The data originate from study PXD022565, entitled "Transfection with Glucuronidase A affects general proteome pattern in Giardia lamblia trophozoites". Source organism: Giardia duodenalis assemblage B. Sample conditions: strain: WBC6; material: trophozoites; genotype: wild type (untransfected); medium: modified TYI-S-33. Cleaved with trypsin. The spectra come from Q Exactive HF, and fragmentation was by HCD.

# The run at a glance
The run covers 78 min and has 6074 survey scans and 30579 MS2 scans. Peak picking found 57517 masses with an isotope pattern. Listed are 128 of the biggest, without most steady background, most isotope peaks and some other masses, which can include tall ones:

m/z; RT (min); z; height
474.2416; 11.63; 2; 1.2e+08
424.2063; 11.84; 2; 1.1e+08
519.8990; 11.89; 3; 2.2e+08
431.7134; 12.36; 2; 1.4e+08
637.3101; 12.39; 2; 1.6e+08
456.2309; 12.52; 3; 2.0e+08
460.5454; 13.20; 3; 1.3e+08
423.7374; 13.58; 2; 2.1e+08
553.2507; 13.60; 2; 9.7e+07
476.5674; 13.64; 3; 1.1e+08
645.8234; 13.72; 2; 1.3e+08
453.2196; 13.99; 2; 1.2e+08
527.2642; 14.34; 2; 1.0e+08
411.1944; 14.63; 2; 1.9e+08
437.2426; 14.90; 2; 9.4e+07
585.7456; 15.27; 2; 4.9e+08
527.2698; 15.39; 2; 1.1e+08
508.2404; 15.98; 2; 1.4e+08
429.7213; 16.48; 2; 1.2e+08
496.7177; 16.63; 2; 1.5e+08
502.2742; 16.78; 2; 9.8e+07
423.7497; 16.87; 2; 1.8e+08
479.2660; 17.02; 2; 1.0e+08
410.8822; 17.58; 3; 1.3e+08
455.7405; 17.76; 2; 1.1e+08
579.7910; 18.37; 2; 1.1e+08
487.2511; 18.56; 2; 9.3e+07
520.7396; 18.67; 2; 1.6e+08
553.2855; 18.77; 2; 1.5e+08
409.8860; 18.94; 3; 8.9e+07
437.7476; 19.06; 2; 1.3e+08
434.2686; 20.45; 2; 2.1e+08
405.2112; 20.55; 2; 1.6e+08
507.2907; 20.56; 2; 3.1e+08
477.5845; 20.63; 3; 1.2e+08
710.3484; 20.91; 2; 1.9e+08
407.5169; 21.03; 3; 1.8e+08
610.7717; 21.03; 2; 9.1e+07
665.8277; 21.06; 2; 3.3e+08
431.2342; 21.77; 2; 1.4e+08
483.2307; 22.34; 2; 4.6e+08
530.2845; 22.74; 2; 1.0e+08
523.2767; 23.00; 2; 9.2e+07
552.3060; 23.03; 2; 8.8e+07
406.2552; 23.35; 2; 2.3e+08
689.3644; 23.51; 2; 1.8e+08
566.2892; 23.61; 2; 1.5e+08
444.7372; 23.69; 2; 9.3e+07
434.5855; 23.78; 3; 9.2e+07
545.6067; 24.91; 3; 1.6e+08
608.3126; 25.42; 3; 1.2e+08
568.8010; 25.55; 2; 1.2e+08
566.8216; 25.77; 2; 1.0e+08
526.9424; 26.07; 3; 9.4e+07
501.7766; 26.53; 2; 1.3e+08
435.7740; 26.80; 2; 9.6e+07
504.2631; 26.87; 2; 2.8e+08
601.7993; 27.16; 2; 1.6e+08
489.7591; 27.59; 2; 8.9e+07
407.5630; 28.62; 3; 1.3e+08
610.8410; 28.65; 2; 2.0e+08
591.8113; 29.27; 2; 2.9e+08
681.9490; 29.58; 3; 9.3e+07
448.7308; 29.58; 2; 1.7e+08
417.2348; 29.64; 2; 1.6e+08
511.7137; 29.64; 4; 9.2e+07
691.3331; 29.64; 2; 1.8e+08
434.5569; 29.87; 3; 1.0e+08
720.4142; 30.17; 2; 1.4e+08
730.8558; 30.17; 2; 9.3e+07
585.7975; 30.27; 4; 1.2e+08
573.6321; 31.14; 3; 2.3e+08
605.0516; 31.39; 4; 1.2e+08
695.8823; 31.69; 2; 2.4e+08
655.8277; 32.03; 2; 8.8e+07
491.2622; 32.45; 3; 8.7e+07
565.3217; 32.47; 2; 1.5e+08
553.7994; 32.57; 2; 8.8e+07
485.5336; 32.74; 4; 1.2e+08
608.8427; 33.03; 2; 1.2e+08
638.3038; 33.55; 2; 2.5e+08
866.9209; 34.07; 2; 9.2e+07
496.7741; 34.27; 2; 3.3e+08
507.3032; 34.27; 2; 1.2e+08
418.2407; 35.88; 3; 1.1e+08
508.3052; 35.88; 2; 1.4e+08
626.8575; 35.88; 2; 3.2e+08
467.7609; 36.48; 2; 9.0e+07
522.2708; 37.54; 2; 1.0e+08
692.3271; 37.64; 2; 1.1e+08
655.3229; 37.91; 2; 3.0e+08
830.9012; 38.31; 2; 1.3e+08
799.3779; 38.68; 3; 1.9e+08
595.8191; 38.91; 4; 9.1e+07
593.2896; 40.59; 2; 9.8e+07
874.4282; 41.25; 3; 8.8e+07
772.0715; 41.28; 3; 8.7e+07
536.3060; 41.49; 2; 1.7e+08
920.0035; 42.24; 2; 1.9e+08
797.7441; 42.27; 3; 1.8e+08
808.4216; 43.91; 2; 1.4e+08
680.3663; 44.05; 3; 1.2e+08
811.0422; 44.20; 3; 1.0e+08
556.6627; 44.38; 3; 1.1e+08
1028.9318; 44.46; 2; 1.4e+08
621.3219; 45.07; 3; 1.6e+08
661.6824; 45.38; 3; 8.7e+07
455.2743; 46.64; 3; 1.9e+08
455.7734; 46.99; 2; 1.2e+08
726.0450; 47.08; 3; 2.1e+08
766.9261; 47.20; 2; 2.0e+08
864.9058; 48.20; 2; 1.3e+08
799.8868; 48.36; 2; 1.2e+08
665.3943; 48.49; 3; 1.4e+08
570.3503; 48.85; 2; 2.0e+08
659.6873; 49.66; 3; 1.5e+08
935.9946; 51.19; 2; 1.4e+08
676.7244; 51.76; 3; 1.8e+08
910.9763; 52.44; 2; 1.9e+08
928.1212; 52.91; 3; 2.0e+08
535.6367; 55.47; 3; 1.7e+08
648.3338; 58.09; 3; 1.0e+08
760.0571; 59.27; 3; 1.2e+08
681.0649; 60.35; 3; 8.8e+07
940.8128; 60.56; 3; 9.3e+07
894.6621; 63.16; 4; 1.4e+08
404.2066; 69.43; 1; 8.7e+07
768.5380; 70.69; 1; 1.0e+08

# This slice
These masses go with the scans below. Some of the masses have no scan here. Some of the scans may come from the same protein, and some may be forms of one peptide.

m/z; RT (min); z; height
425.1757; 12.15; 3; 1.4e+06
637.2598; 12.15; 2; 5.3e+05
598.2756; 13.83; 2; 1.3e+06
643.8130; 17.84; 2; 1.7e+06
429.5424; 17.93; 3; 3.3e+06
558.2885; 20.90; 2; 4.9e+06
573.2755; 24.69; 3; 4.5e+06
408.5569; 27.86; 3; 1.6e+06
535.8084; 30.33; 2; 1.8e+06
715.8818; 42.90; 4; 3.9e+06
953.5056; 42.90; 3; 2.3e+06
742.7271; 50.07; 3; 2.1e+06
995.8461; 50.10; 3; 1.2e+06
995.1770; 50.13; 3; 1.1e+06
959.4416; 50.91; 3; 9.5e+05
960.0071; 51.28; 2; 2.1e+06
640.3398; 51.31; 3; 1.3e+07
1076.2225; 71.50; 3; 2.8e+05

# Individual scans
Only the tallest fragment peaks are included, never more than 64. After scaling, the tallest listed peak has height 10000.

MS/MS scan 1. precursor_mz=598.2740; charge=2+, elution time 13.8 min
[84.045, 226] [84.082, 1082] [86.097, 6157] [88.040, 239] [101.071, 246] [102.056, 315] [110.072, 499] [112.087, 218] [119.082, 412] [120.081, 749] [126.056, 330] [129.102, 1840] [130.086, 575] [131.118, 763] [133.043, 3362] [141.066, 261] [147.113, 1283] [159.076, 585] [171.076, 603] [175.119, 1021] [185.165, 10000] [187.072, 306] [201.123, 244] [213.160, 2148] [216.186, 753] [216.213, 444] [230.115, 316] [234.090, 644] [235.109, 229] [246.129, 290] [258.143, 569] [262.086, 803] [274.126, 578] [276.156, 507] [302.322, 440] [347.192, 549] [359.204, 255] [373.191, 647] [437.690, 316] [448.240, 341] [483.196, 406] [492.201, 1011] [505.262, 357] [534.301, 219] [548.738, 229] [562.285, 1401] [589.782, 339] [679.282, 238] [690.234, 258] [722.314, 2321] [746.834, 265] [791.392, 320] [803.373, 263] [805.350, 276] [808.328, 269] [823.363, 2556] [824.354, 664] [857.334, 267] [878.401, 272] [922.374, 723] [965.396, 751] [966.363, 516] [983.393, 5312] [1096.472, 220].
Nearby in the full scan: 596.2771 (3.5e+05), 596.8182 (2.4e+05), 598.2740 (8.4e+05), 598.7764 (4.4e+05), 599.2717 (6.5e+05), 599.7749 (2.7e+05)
Candidate sequences:
1) VIC(cam)TC(cam)GGTAEK [high, 99%]
Labelled peaks: 185.165 (a2) | 86.097 (immonium L/I) | 983.393 (y9) | 133.043 (immonium C(cam)) | 823.363 (y8) | 722.314 (y7) | 213.160 (b2) | 129.102 (y1-H2O) | 562.285 (y6) | 147.113 (y1) | 84.082 (immonium K-NH3) | 492.201 (y9²⁺) | 262.086 (C(cam)T internal) | 373.191 (b3) | 234.090 (C(cam)T-CO internal) | 159.076 (GT internal) | 130.086 (y1-NH3) | 258.143 (y2-H2O) | 347.192 (y3) | 966.363 (y9-NH3) | 276.156 (y2) | 483.196 (y9-H2O²⁺) | 505.262 (y5) | 448.240 (y4) | 230.115 (GTA internal) | 102.056 (immonium E) | 805.350 (y8-H2O) | 141.066 (GT-H2O internal) | 548.738 (y10²⁺) | 84.045 (immonium E-H2O) | 1096.472 (y10)

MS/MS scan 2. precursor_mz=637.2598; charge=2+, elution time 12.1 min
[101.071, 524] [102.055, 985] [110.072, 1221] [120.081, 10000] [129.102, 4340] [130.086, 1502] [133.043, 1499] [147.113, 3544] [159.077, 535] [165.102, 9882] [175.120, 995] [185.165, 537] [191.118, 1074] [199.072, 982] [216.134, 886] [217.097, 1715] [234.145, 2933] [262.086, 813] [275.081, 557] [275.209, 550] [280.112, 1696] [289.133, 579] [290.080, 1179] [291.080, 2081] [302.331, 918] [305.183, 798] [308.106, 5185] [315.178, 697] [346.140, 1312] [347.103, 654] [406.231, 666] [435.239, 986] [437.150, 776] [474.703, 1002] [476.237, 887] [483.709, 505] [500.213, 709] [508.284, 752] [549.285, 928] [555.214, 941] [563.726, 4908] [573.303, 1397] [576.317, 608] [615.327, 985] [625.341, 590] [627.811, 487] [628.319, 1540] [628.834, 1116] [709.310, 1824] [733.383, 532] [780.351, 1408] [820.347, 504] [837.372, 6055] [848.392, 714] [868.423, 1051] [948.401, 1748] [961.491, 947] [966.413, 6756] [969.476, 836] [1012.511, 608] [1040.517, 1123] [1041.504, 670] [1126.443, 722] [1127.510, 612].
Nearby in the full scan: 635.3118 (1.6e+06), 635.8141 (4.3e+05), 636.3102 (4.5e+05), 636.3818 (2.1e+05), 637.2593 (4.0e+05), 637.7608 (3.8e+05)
Candidate sequences:
1) FC(cam)EGAC(cam)NC(cam)KK [high, 99%]
Labelled peaks: 120.081 (immonium F) | 966.413 (y8) | 837.372 (y7) | 308.106 (b2) | 563.726 (y9²⁺) | 129.102 (y1-H2O) | 147.113 (y1) | 709.310 (y5) | 948.401 (y8-H2O) | 280.112 (a2) | 130.086 (y1-NH3) | 133.043 (immonium C(cam)) | 780.351 (y6) | 290.080 (C(cam)E internal) | 474.703 (y8-H2O²⁺) | 435.239 (y3) | 102.055 (immonium E) | 555.214 (y9-NH3²⁺) | 549.285 (y4) | 262.086 (C(cam)E-CO internal) | 437.150 (b3) | 1126.443 (y9) | 347.103 (C(cam)EG internal) | 289.133 (C(cam)K internal) | 275.081 (C(cam)N internal) | 275.209 (y2) | 483.709 (y8²⁺) | 820.347 (y7-NH3)

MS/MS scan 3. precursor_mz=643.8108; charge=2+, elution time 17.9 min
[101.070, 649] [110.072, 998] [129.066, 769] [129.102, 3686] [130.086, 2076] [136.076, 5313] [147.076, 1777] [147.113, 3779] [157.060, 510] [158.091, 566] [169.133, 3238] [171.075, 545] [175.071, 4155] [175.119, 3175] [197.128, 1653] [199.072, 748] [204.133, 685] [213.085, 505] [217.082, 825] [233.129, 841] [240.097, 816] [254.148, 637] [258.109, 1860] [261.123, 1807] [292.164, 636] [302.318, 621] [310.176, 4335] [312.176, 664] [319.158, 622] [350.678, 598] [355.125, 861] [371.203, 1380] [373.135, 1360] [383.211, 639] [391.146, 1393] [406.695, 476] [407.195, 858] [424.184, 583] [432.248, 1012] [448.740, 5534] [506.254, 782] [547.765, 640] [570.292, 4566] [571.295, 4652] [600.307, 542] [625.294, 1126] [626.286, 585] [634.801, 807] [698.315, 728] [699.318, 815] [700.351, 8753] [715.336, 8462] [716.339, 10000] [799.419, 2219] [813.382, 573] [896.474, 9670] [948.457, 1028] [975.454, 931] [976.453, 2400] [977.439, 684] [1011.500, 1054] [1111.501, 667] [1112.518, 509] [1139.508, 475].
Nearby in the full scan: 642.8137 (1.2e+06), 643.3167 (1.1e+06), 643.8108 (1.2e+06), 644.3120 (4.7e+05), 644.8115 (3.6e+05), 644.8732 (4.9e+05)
Candidate sequences:
1) SSTDPVGPYAHR [high, 99%]
Labelled peaks: 896.474 (y8) | 700.351 (y6) | 448.740 (y8²⁺) | 136.076 (immonium Y) | 175.071 (b2) | 169.133 (PV-CO internal) | 175.119 (y1) | 799.419 (y7) | 258.109 (b3-H2O) | 261.123 (PY internal) | 147.076 (a2) | 197.128 (PV internal) | 391.146 (b4) | 373.135 (b4-H2O) | 1011.500 (y9) | 110.072 (immonium H) | 233.129 (PY-CO internal) | 217.082 (TD internal) | 634.801 (prec-H2O²⁺) | 506.254 (y9²⁺) | 199.072 (TD-H2O internal) | 312.176 (y2) | 383.211 (y3) | 254.148 (PVG internal) | 350.678 (y6²⁺) | 158.091 (y1-NH3) | 157.060 (b2-H2O) | 213.085 (DP internal)
Probably mixed in: RVDAGTDPYYK/2 at m/z 642.81, with 147.113 (y1) | 310.176 (y2) | 371.203 (b3) | 570.292 (y4) | 600.307 (b6) | 715.336 (b7) | 975.454 (b9)

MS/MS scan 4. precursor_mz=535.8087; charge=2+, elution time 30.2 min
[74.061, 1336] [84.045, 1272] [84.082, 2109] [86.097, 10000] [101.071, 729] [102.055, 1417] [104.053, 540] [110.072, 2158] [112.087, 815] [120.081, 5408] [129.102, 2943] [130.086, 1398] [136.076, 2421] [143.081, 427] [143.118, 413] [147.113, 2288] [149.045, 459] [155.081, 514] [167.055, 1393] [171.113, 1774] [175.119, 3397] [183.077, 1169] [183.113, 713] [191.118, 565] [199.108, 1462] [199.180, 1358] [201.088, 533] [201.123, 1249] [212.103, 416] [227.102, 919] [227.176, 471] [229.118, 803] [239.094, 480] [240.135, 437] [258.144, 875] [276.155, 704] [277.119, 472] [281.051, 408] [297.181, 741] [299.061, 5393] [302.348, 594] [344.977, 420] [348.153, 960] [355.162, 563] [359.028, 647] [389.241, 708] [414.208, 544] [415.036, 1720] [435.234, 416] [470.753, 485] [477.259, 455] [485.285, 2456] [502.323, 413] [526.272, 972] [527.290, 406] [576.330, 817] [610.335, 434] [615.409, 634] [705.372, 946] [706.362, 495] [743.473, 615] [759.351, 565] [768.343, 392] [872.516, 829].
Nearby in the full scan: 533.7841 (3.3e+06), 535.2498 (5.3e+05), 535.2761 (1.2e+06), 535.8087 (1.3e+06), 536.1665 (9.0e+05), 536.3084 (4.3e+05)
Candidate sequences:
1) TPEQLLIEK [high, 99%]
Labelled peaks: 86.097 (immonium L/I) | 129.102 (y1-H2O) | 485.285 (y8²⁺) | 147.113 (y1) | 84.082 (immonium K-NH3) | 171.113 (a2) | 199.108 (b2) | 102.055 (immonium E) | 130.086 (y1-NH3) | 74.061 (a1) | 84.045 (immonium E-H2O) | 258.144 (y2-H2O) | 872.516 (y7) | 101.071 (immonium Q) | 389.241 (y3) | 276.155 (y2) | 615.409 (y5) | 743.473 (y6) | 355.162 (PEQ internal) | 502.323 (y4) | 527.290 (prec-NH3²⁺)

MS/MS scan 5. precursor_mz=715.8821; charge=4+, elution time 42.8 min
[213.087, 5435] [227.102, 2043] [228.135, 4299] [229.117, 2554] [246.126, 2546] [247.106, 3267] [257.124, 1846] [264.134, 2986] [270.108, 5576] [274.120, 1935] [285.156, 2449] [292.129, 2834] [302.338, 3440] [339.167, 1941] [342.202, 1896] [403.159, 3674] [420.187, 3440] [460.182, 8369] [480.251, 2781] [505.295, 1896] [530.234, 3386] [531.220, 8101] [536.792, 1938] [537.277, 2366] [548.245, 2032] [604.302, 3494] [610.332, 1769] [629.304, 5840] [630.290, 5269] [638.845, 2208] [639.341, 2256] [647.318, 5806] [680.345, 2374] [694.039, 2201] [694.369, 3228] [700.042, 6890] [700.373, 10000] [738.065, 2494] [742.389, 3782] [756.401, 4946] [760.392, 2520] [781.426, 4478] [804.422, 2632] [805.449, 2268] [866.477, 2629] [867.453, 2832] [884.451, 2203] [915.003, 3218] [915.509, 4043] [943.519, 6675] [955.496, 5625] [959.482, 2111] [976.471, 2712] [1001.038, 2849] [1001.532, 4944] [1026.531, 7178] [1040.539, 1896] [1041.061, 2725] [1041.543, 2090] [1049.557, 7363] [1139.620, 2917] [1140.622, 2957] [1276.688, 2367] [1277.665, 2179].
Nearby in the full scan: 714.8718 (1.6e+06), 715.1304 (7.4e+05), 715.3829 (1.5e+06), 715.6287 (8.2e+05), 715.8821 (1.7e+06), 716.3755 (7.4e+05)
Candidate sequences:
1) QYQGAVLPDGPGLTALHLAAQGGHTGTVK at M+3 [high, 99%]
Labelled peaks: 700.373 (y22³⁺+i) | 460.182 (b4-NH3) | 531.220 (b5-NH3) | 1049.557 (y22²⁺) | 1026.531 (y11) | 700.042 (y22³⁺) | 943.519 (y20²⁺) | 629.304 (b6-H2O) | 647.318 (b6) | 955.496 (y10) | 270.108 (PDG internal) | 213.087 (PD internal) | 630.290 (b6-NH3) | 756.401 (y8) | 1001.532 (y21²⁺+i) | 781.426 (y16²⁺) | 228.135 (GAV internal) | 915.509 (y19²⁺+i) | 742.389 (b7-H2O) | 403.159 (b3-NH3) | 420.187 (b3) | 530.234 (b5-H2O) | 915.003 (y19²⁺) | 264.134 (a2) | 1140.622 (y12+i) | 1139.620 (y12) | 1001.038 (y21²⁺) | 292.129 (b2) | 866.477 (y18²⁺) | 760.392 (b7) | 1276.688 (y13) | 639.341 (y13²⁺+i) | 638.845 (y13²⁺) | 884.451 (y9) | 548.245 (b5) | 274.120 (b2-H2O) | 505.295 (y5) | 1040.539 (y22-H2O²⁺) | 257.124 (QGA internal) | 610.332 (y19³⁺)

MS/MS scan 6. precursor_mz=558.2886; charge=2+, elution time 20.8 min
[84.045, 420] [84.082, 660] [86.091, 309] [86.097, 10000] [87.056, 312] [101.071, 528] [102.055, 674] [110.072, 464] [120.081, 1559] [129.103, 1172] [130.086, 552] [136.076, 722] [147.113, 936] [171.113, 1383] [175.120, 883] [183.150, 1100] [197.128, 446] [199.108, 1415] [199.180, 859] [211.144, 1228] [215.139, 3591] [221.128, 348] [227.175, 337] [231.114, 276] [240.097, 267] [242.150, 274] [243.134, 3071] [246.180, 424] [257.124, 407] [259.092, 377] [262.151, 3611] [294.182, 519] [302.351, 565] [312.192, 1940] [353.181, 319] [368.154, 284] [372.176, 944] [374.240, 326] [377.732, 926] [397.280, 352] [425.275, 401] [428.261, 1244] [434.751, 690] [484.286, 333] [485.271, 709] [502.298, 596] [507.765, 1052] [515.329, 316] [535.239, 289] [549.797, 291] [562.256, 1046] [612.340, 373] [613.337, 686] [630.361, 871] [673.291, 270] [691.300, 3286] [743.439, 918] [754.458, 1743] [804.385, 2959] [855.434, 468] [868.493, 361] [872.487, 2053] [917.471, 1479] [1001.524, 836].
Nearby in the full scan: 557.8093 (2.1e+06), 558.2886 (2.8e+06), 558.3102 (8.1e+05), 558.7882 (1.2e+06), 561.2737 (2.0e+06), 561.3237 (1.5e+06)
Candidate sequences:
1) TPLIENADSR [high, 99%]
Labelled peaks: 86.097 (immonium L/I) | 262.151 (y2) | 691.300 (y6) | 804.385 (y7) | 312.192 (b3) | 917.471 (y8) | 199.108 (b2) | 171.113 (a2) | 211.144 (PL internal) | 183.150 (PL-CO internal) | 507.765 (y9²⁺) | 562.256 (y5) | 175.120 (y1) | 199.180 (LI-CO internal) | 102.055 (immonium E) | 294.182 (b3-H2O) | 84.045 (immonium E-H2O) | 425.275 (b4) | 397.280 (a4) | 227.175 (LI internal) | 87.056 (immonium N) | 673.291 (y6-H2O)
Probably mixed in: IEELQQQVK/2 at m/z 557.81, with 147.113 (y1) | 243.134 (b2) | 246.180 (y2) | 372.176 (b3) | 374.240 (y3) | 502.298 (y4) | 630.361 (y5) | 743.439 (y6) | 872.487 (y7) | 1001.524 (y8)

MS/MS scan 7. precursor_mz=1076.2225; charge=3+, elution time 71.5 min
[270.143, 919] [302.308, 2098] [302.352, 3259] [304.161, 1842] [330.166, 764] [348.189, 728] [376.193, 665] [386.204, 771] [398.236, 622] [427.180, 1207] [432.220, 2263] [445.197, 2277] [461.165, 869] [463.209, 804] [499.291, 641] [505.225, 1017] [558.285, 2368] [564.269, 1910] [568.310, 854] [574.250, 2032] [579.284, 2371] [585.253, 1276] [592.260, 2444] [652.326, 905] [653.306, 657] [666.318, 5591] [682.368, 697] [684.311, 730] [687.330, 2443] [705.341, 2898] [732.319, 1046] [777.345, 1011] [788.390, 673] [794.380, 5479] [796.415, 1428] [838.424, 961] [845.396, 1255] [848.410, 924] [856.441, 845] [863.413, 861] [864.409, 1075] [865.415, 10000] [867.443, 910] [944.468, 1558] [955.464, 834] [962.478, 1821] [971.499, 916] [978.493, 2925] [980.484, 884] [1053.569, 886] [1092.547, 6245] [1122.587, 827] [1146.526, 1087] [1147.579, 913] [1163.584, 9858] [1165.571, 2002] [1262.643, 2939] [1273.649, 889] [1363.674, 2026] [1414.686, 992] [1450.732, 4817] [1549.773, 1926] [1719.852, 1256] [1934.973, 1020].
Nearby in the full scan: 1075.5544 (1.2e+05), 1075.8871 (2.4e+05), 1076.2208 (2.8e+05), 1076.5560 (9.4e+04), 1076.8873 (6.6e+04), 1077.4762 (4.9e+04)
Candidate sequences:
1) SLEDFISAVNTLNTGLVSTVANLAQSFQER at M+2 [high, 98%]
Labelled peaks: 865.415 (y7) | 1163.584 (y10) | 1092.547 (y9) | 666.318 (y5) | 794.380 (y6) | 1450.732 (y13) | 1262.643 (y11) | 978.493 (y8) | 705.341 (b6) | 592.260 (b5) | 687.330 (b6-H2O) | 579.284 (y4) | 445.197 (b4) | 432.220 (y3) | 574.250 (b5-H2O) | 1363.674 (y12) | 1549.773 (y14) | 564.269 (a5) | 304.161 (y2) | 962.478 (b9) | 944.468 (b9-H2O) | 845.396 (b8-H2O) | 427.180 (b4-H2O) | 864.409 (b8+i) | 1934.973 (y18) | 505.225 (LEDF internal) | 777.345 (y6-NH3) | 1273.649 (b12-NH3) | 863.413 (b8) | 386.204 (AVNT internal) | 330.166 (b3) | 348.189 (FIS internal)

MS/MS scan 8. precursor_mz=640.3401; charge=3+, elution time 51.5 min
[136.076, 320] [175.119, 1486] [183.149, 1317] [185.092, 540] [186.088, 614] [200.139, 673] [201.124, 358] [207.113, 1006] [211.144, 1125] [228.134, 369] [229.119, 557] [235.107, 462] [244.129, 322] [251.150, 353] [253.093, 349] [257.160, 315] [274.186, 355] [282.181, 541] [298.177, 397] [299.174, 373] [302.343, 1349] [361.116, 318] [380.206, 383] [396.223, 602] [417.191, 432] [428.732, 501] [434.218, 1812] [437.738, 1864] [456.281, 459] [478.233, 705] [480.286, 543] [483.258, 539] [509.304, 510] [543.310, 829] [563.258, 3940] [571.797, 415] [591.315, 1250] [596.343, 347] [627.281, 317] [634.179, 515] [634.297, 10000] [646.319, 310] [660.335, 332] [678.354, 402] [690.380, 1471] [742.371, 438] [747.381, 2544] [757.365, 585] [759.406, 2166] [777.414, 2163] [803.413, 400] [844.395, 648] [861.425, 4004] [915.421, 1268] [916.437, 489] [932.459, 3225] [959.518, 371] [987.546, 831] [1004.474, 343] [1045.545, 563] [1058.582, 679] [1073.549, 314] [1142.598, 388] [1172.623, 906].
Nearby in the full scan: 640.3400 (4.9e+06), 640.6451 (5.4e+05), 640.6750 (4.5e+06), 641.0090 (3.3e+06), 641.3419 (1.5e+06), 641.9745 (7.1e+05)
Candidate sequences:
1) SFKDIVSPLANLAEC(cam)VR [high, 99%]
Labelled peaks: 634.297 (y5) | 861.425 (y7) | 563.258 (y4) | 932.459 (y8) | 747.381 (y6) | 759.406 (b7-H2O) | 777.414 (b7) | 437.738 (b8²⁺) | 434.218 (y3) | 175.119 (y1) | 690.380 (b6) | 183.149 (PL-CO internal) | 915.421 (y8-NH3) | 591.315 (b5) | 211.144 (PL internal) | 207.113 (a2) | 1172.623 (b11) | 987.546 (b9) | 478.233 (b4) | 1058.582 (b10) | 200.139 (NL-CO internal) | 844.395 (y7-NH3) | 186.088 (AN internal) | 396.223 (PLAN internal) | 1045.545 (y9) | 229.119 (DI internal) | 282.181 (PLA internal) | 185.092 (SP internal) | 509.304 (PLANL internal) | 428.732 (b8-H2O²⁺) | 235.107 (b2) | 456.281 (KDIV internal) | 417.191 (y3-NH3) | 571.797 (y10²⁺) | 298.177 (SPL internal) | 1142.598 (y10) | 380.206 (b7-H2O²⁺) | 299.174 (LAN internal) | 228.134 (NL internal) | 201.124 (DI-CO internal) | 274.186 (y2) | 244.129 (KD internal) | 361.116 (AEC(cam) internal) | 257.160 (y2-NH3)

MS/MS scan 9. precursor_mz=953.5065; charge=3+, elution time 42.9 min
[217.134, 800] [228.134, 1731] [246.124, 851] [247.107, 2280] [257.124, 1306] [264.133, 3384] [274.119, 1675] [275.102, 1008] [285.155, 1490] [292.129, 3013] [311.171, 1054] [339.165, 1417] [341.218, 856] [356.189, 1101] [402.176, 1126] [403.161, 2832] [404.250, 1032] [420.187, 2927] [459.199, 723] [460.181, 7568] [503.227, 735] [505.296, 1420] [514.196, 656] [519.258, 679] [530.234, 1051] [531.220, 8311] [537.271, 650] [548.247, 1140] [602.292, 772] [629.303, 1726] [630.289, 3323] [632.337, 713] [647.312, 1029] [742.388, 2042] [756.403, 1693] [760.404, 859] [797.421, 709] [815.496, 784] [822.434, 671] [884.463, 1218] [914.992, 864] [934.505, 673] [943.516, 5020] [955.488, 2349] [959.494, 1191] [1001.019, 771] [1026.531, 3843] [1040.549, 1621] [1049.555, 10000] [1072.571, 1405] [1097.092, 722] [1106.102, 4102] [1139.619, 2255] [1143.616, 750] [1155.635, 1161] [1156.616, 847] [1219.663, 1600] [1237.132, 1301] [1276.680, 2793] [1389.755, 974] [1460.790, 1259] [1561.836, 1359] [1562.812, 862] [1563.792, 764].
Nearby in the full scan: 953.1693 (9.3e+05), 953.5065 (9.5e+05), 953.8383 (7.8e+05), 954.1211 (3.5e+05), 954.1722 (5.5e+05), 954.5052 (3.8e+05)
Candidate sequences:
1) QYQGAVLPDGPGLTALHLAAQGGHTGTVK at M+1 [high, 99%]
Labelled peaks: 1049.555 (y22²⁺) | 531.220 (b5-NH3) | 460.181 (b4-NH3) | 943.516 (y20²⁺) | 1106.102 (y23²⁺) | 1026.531 (y11) | 264.133 (a2) | 630.289 (b6-NH3) | 292.129 (b2) | 420.187 (b3) | 403.161 (b3-NH3) | 1276.680 (y13) | 955.488 (y10) | 1139.619 (y12) | 742.388 (b7-H2O) | 228.134 (GAV internal) | 629.303 (b6-H2O) | 756.403 (y8) | 274.119 (b2-H2O) | 1040.549 (y22-H2O²⁺) | 1219.663 (y26²⁺) | 505.296 (y5) | 1561.836 (y16) | 257.124 (QGA internal) | 1460.790 (y15) | 884.463 (y9) | 1155.635 (y24²⁺) | 548.247 (b5) | 402.176 (b3-H2O) | 530.234 (b5-H2O) | 404.250 (y4) | 647.312 (b6) | 275.102 (b2-NH3) | 1389.755 (y14) | 914.992 (y19²⁺) | 760.404 (b7) | 341.218 (GAVL internal) | 1001.019 (y21²⁺) | 1563.792 (b16-H2O) | 459.199 (b4-H2O) | 1097.092 (y23-H2O²⁺) | 934.505 (y20-H2O²⁺)

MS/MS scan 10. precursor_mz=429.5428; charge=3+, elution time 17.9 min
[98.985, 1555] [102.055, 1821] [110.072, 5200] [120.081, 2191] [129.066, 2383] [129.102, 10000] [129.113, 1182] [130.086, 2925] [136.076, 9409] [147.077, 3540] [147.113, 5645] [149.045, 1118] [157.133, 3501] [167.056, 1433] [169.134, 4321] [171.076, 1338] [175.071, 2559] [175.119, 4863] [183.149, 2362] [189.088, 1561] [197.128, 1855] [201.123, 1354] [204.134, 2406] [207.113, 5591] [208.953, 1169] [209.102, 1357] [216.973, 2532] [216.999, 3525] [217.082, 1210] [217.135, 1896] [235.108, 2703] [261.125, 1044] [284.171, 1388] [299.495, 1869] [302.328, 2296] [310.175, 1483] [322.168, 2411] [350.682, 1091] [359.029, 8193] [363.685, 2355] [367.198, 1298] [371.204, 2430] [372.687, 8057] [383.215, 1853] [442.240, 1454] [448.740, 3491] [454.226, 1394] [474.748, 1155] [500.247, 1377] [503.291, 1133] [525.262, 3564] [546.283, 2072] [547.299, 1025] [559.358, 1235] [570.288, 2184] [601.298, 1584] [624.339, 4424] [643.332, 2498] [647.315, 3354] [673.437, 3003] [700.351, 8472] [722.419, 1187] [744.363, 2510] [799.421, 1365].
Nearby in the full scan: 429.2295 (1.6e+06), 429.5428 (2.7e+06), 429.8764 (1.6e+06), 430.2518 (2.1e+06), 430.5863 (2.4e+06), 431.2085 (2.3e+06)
The same neutral mass as scan 3, at another charge and at about the same time. Recurring here: that scan's b2, y1, y3, y6, y6²⁺, y7 and y8²⁺.
Candidate sequences:
1) SSTDPVGPYAHR [high, 99%]
Labelled peaks: 136.076 (immonium Y) | 700.351 (y6) | 110.072 (immonium H) | 175.119 (y1) | 147.077 (a2) | 448.740 (y8²⁺) | 175.071 (b2) | 643.332 (y5) | 322.168 (y5²⁺) | 546.283 (y4) | 383.215 (y3) | 799.421 (y7) | 129.113 (immonium R) | 350.682 (y6²⁺)
Probably mixed in: AYVASYGK/2 at m/z 429.72, with 147.113 (y1) | 204.134 (y2) | 235.108 (b2) | 367.198 (y3) | 454.226 (y4) | 525.262 (y5) | 624.339 (y6)

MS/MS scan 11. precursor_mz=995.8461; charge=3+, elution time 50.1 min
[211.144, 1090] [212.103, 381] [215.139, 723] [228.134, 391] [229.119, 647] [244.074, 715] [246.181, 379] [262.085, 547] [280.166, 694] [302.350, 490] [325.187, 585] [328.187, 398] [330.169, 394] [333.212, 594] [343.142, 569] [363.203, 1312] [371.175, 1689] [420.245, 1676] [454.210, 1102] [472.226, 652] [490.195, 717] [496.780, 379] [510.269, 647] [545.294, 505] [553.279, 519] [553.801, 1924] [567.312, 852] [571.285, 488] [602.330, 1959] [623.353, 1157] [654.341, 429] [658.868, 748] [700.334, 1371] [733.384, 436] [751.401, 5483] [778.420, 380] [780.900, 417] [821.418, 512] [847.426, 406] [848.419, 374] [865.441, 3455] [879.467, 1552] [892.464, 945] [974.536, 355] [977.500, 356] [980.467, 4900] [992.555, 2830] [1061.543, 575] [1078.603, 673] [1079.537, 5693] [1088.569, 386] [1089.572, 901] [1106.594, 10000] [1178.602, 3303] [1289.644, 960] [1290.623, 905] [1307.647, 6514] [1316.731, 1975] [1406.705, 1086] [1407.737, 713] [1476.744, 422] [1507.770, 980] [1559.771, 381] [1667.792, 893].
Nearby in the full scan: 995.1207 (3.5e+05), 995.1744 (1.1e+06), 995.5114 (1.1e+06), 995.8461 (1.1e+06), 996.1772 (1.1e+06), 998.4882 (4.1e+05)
Candidate sequences:
1) TIASHIQQLNPLC(cam)TVEVVDNPSFSSVK at M+2 [high, 99%]
Labelled peaks: 1106.594 (b10) | 1307.647 (y12) | 1079.537 (y10) | 751.401 (b7) | 980.467 (y9) | 865.441 (y8) | 1178.602 (y11) | 992.555 (b9) | 1316.731 (b12) | 602.330 (b11²⁺) | 553.801 (b10²⁺) | 371.175 (PLC(cam) internal) | 420.245 (y4) | 879.467 (b8) | 700.334 (PLC(cam)TVE internal) | 623.353 (b6) | 211.144 (PL internal) | 1406.705 (y13) | 1507.770 (y14) | 1289.644 (y12-H2O) | 1290.623 (y12-NH3) | 1089.572 (b10-NH3) | 1667.792 (y15) | 567.312 (y5) | 658.868 (b12²⁺) | 215.139 (b2) | 490.195 (C(cam)TVE internal) | 244.074 (C(cam)T-H2O internal) | 1078.603 (a10) | 472.226 (PLC(cam)T internal) | 229.119 (VE internal) | 510.269 (b5) | 333.212 (y3) | 325.187 (LNP internal) | 262.085 (C(cam)T internal) | 545.294 (b10-NH3²⁺) | 733.384 (y7-H2O) | 654.341 (y6) | 1476.744 (b13) | 780.900 (b14-NH3²⁺) | 847.426 (y8-H2O) | 328.187 (VEV internal) | 228.134 (LN internal) | 212.103 (NP internal) | 246.181 (y2) | 496.780 (b9²⁺) | 848.419 (y8-NH3) | 974.536 (b9-H2O)

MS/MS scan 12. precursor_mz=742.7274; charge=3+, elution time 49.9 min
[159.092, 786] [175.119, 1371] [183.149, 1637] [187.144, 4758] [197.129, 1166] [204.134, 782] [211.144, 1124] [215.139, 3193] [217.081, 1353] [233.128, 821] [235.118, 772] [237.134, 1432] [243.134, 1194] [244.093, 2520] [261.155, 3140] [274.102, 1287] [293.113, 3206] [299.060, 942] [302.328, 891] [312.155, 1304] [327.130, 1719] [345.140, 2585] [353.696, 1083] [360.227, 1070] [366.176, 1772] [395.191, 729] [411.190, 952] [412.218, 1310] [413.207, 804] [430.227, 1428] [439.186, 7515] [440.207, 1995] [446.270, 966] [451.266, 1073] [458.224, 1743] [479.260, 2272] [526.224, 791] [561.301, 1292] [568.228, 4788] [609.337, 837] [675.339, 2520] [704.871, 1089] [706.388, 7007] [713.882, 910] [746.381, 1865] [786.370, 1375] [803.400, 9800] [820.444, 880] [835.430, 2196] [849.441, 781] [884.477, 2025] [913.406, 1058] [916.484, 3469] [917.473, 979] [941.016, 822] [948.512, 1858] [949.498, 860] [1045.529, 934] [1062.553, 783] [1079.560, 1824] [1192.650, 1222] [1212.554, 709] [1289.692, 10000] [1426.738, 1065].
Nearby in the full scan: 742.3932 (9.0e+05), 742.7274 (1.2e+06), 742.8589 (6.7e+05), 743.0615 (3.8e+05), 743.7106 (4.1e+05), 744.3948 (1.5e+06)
Candidate sequences:
1) AGDTLIEVHPLMLEPYVTAR at M+1 [high, 99%]
Labelled peaks: 1289.692 (y11) | 706.388 (y6) | 345.140 (b4) | 244.093 (b3) | 479.260 (IEVH internal) | 835.430 (y7) | 884.477 (y15²⁺) | 440.207 (b5-H2O) | 948.512 (y8) | 1079.560 (y9) | 366.176 (EVH internal) | 458.224 (b5) | 327.130 (b4-H2O) | 430.227 (a5) | 175.119 (y1) | 274.102 (GDT internal) | 1192.650 (y10) | 704.871 (y12-H2O²⁺) | 353.696 (y6²⁺) | 1426.738 (y12) | 446.270 (y4) | 713.882 (y12²⁺) | 609.337 (y5) | 941.016 (y16²⁺)

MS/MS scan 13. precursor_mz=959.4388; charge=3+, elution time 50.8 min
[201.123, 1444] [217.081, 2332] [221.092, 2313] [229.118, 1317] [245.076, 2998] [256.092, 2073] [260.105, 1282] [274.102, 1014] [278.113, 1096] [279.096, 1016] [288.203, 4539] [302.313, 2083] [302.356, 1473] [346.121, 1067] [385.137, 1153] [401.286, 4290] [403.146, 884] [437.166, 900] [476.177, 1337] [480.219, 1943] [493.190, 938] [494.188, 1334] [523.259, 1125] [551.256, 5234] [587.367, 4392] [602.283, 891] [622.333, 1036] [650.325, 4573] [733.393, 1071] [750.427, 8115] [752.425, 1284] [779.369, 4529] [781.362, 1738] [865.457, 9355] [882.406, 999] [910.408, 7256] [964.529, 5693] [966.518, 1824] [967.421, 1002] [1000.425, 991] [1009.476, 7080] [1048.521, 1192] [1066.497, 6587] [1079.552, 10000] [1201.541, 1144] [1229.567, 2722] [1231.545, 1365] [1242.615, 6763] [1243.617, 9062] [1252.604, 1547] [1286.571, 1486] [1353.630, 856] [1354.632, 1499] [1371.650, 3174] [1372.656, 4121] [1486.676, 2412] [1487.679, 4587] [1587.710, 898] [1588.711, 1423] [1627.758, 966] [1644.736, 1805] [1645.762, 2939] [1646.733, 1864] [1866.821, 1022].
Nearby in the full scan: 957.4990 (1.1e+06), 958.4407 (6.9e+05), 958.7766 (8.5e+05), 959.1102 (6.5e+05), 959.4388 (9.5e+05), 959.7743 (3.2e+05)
Candidate sequences:
1) VEGGHAVEMVGYGTDEYDVDYWIIR at M+3 [high, 99%]
Labelled peaks: 1079.552 (y8) | 865.457 (y6) | 1243.617 (y9+i) | 750.427 (y5) | 910.408 (b9) | 1009.476 (b10) | 1242.615 (y9) | 1066.497 (b11) | 964.529 (y7) | 551.256 (b6) | 1487.679 (y11+i) | 650.325 (b7) | 288.203 (y2) | 779.369 (b8) | 587.367 (y4) | 401.286 (y3) | 1372.656 (y10+i) | 1371.650 (y10) | 245.076 (DE internal) | 1229.567 (b12) | 1486.676 (y11) | 217.081 (TD internal) | 221.092 (GY internal) | 256.092 (GTD-H2O internal) | 480.219 (b5) | 1644.736 (y13) | 1354.632 (y10-NH3) | 1286.571 (b13) | 201.123 (a2) | 1588.711 (y12+i) | 229.118 (b2) | 523.259 (a6) | 278.113 (GYG internal) | 733.393 (y5-NH3) | 346.121 (TDE internal) | 622.333 (a7) | 279.096 (YD internal) | 274.102 (GTD internal) | 882.406 (y23³⁺) | 493.190 (YDVD internal) | 437.166 (YGTD internal) | 1587.710 (y12) | 403.146 (GTDE internal) | 1353.630 (y10-H2O)

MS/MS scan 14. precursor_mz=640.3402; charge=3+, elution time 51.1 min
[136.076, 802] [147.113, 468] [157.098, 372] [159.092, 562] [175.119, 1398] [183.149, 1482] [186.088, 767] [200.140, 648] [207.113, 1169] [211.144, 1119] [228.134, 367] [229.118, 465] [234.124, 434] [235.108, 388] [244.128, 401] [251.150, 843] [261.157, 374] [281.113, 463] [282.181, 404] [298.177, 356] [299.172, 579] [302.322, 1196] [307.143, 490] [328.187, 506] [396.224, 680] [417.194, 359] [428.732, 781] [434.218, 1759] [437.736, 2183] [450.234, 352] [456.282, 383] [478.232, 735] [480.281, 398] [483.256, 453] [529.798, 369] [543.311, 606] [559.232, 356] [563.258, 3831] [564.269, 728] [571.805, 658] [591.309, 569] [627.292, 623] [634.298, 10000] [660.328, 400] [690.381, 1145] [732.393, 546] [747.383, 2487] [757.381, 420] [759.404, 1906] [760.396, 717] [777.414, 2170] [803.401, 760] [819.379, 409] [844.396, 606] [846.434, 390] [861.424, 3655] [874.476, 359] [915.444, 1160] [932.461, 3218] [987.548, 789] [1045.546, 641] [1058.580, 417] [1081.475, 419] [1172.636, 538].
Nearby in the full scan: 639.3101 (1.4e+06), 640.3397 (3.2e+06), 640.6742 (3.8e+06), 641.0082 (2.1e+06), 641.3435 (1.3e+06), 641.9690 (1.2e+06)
Same precursor as scan 8 and at about the same time. Recurring here: that scan's y3, y4, y5, y6, y7, y8, y9 and y10²⁺.
Candidate sequences:
1) SFKDIVSPLANLAEC(cam)VR [high, 99%]
Labelled peaks: 634.298 (y5) | 563.258 (y4) | 861.424 (y7) | 932.461 (y8) | 747.383 (y6) | 437.736 (b8²⁺) | 777.414 (b7) | 759.404 (b7-H2O) | 434.218 (y3) | 183.149 (PL-CO internal) | 175.119 (y1) | 207.113 (a2) | 915.444 (y8-NH3) | 690.381 (b6) | 211.144 (PL internal) | 987.548 (b9) | 428.732 (b8-H2O²⁺) | 186.088 (AN internal) | 478.232 (b4) | 396.224 (PLAN internal) | 571.805 (y10²⁺) | 200.140 (NL-CO internal) | 1045.546 (y9) | 844.396 (y7-NH3) | 299.172 (LAN internal) | 591.309 (b5) | 1172.636 (b11) | 328.187 (DIV internal) | 229.118 (DI internal) | 1058.580 (b10) | 282.181 (PLA internal) | 244.128 (KD internal) | 235.108 (b2) | 456.282 (KDIV internal) | 529.798 (b10²⁺) | 228.134 (NL internal) | 417.194 (y3-NH3) | 298.177 (SPL internal) | 450.234 (a4)

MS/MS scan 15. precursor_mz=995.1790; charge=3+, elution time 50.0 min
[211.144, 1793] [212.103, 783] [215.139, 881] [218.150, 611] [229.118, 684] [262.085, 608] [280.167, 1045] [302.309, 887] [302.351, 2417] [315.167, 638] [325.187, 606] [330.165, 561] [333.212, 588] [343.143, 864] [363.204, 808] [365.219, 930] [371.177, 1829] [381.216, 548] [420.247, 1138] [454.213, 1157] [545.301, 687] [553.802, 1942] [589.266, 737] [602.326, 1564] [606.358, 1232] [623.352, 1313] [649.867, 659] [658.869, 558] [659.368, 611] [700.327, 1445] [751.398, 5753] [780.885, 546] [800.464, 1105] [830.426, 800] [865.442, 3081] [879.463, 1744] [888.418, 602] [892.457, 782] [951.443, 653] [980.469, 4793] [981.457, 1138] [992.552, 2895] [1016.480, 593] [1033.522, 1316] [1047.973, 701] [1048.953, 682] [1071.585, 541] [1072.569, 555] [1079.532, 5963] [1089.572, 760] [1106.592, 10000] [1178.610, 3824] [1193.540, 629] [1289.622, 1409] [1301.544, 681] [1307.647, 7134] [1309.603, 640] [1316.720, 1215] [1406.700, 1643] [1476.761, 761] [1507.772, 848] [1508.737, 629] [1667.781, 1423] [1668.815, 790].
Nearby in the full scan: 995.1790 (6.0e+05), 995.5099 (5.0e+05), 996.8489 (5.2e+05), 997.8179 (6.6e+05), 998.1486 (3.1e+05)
Candidate sequences:
1) TIASHIQQLNPLC(cam)TVEVVDNPSFSSVK [high, 99%]
Labelled peaks: 1106.592 (b10) | 1307.647 (y12) | 1079.532 (y10) | 751.398 (b7) | 980.469 (y9) | 1178.610 (y11) | 865.442 (y8) | 992.552 (b9) | 553.802 (b10²⁺) | 371.177 (PLC(cam) internal) | 211.144 (PL internal) | 879.463 (b8) | 1406.700 (y13) | 602.326 (b11²⁺) | 1667.781 (y15) | 1289.622 (y12-H2O) | 623.352 (b6) | 1316.720 (b12) | 420.247 (y4) | 215.139 (b2) | 1507.772 (y14) | 830.426 (b15-NH3²⁺) | 212.103 (NP internal) | 1476.761 (b13) | 1089.572 (b10-NH3) | 229.118 (VE internal) | 649.867 (b12-H2O²⁺) | 659.368 (b12²⁺+i) | 262.085 (C(cam)T internal) | 325.187 (LNP internal) | 333.212 (y3) | 330.165 (TVE internal) | 658.869 (b12²⁺) | 780.885 (b14-NH3²⁺)

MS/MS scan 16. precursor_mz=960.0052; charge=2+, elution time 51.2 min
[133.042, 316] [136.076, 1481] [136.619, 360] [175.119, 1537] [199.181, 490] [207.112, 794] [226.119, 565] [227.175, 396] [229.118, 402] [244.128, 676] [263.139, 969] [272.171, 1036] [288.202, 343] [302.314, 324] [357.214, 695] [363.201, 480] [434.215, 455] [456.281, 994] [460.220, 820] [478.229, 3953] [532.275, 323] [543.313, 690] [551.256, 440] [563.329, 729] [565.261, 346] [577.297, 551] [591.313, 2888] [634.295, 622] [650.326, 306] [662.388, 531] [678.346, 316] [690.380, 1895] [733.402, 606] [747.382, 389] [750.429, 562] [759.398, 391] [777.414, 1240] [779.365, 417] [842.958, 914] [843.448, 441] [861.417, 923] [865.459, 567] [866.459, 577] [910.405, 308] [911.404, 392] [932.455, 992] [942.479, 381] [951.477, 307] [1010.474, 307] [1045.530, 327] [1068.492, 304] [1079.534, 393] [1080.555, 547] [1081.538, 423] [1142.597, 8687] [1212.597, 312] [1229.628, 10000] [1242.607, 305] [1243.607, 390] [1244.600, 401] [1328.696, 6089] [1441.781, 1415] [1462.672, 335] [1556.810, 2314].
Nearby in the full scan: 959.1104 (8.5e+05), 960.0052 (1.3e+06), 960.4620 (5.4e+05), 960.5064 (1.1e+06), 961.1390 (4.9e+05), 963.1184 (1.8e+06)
Same neutral mass as scan 8, at another charge and at about the same time. The peaks in common include that scan's b7, y1, y3, y5, y6, y7, y8 and y10.
Candidate sequences:
1) SFKDIVSPLANLAEC(cam)VR [high, 99%]
Labelled peaks: 1229.628 (y11) | 1142.597 (y10) | 1328.696 (y12) | 478.229 (b4) | 591.313 (b5) | 1556.810 (y14) | 690.380 (b6) | 175.119 (y1) | 1441.781 (y13) | 777.414 (b7) | 456.281 (KDIV internal) | 932.455 (y8) | 861.417 (y7) | 842.958 (y15²⁺) | 460.220 (b4-H2O) | 207.112 (a2) | 357.214 (KDI internal) | 244.128 (KD internal) | 634.295 (y5) | 662.388 (a6) | 363.201 (b3) | 434.215 (y3) | 229.118 (DI internal) | 759.398 (b7-H2O) | 747.382 (y6) | 133.042 (immonium C(cam)) | 1212.597 (y11-NH3)

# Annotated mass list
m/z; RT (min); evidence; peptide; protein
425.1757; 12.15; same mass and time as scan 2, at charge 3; FC(cam)EGAC(cam)NC(cam)KK; Uncharacterized protein (A0A132NW65)
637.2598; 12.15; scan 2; FC(cam)EGAC(cam)NC(cam)KK; Uncharacterized protein (A0A132NW65)
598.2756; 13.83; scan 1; VIC(cam)TC(cam)GGTAEK; -
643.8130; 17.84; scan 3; SSTDPVGPYAHR; -
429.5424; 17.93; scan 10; SSTDPVGPYAHR; -
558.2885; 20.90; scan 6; TPLIENADSR; -
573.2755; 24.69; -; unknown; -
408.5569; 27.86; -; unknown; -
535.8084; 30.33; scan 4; TPEQLLIEK; Uncharacterized protein (A0A132NW65)
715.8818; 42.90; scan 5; QYQGAVLPDGPGLTALHLAAQGGHTGTVK at M+3; -
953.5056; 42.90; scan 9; QYQGAVLPDGPGLTALHLAAQGGHTGTVK at M+1; -
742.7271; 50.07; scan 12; AGDTLIEVHPLMLEPYVTAR at M+1; Uncharacterized protein (A0A132NW65)
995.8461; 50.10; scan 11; TIASHIQQLNPLC(cam)TVEVVDNPSFSSVK at M+2; -
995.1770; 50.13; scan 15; TIASHIQQLNPLC(cam)TVEVVDNPSFSSVK; -
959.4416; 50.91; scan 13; VEGGHAVEMVGYGTDEYDVDYWIIR at M+3; -
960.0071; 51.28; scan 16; SFKDIVSPLANLAEC(cam)VR; -
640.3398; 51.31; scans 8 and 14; SFKDIVSPLANLAEC(cam)VR; -
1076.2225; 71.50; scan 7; SLEDFISAVNTLNTGLVSTVANLAQSFQER at M+2; -

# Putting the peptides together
- Scans 2, 4 and 12: 3 peptides of Uncharacterized protein (QR46_1692, A0A132NW65). These scans cover residues 18-27, 187-195 and 300-319 of its 339 residues.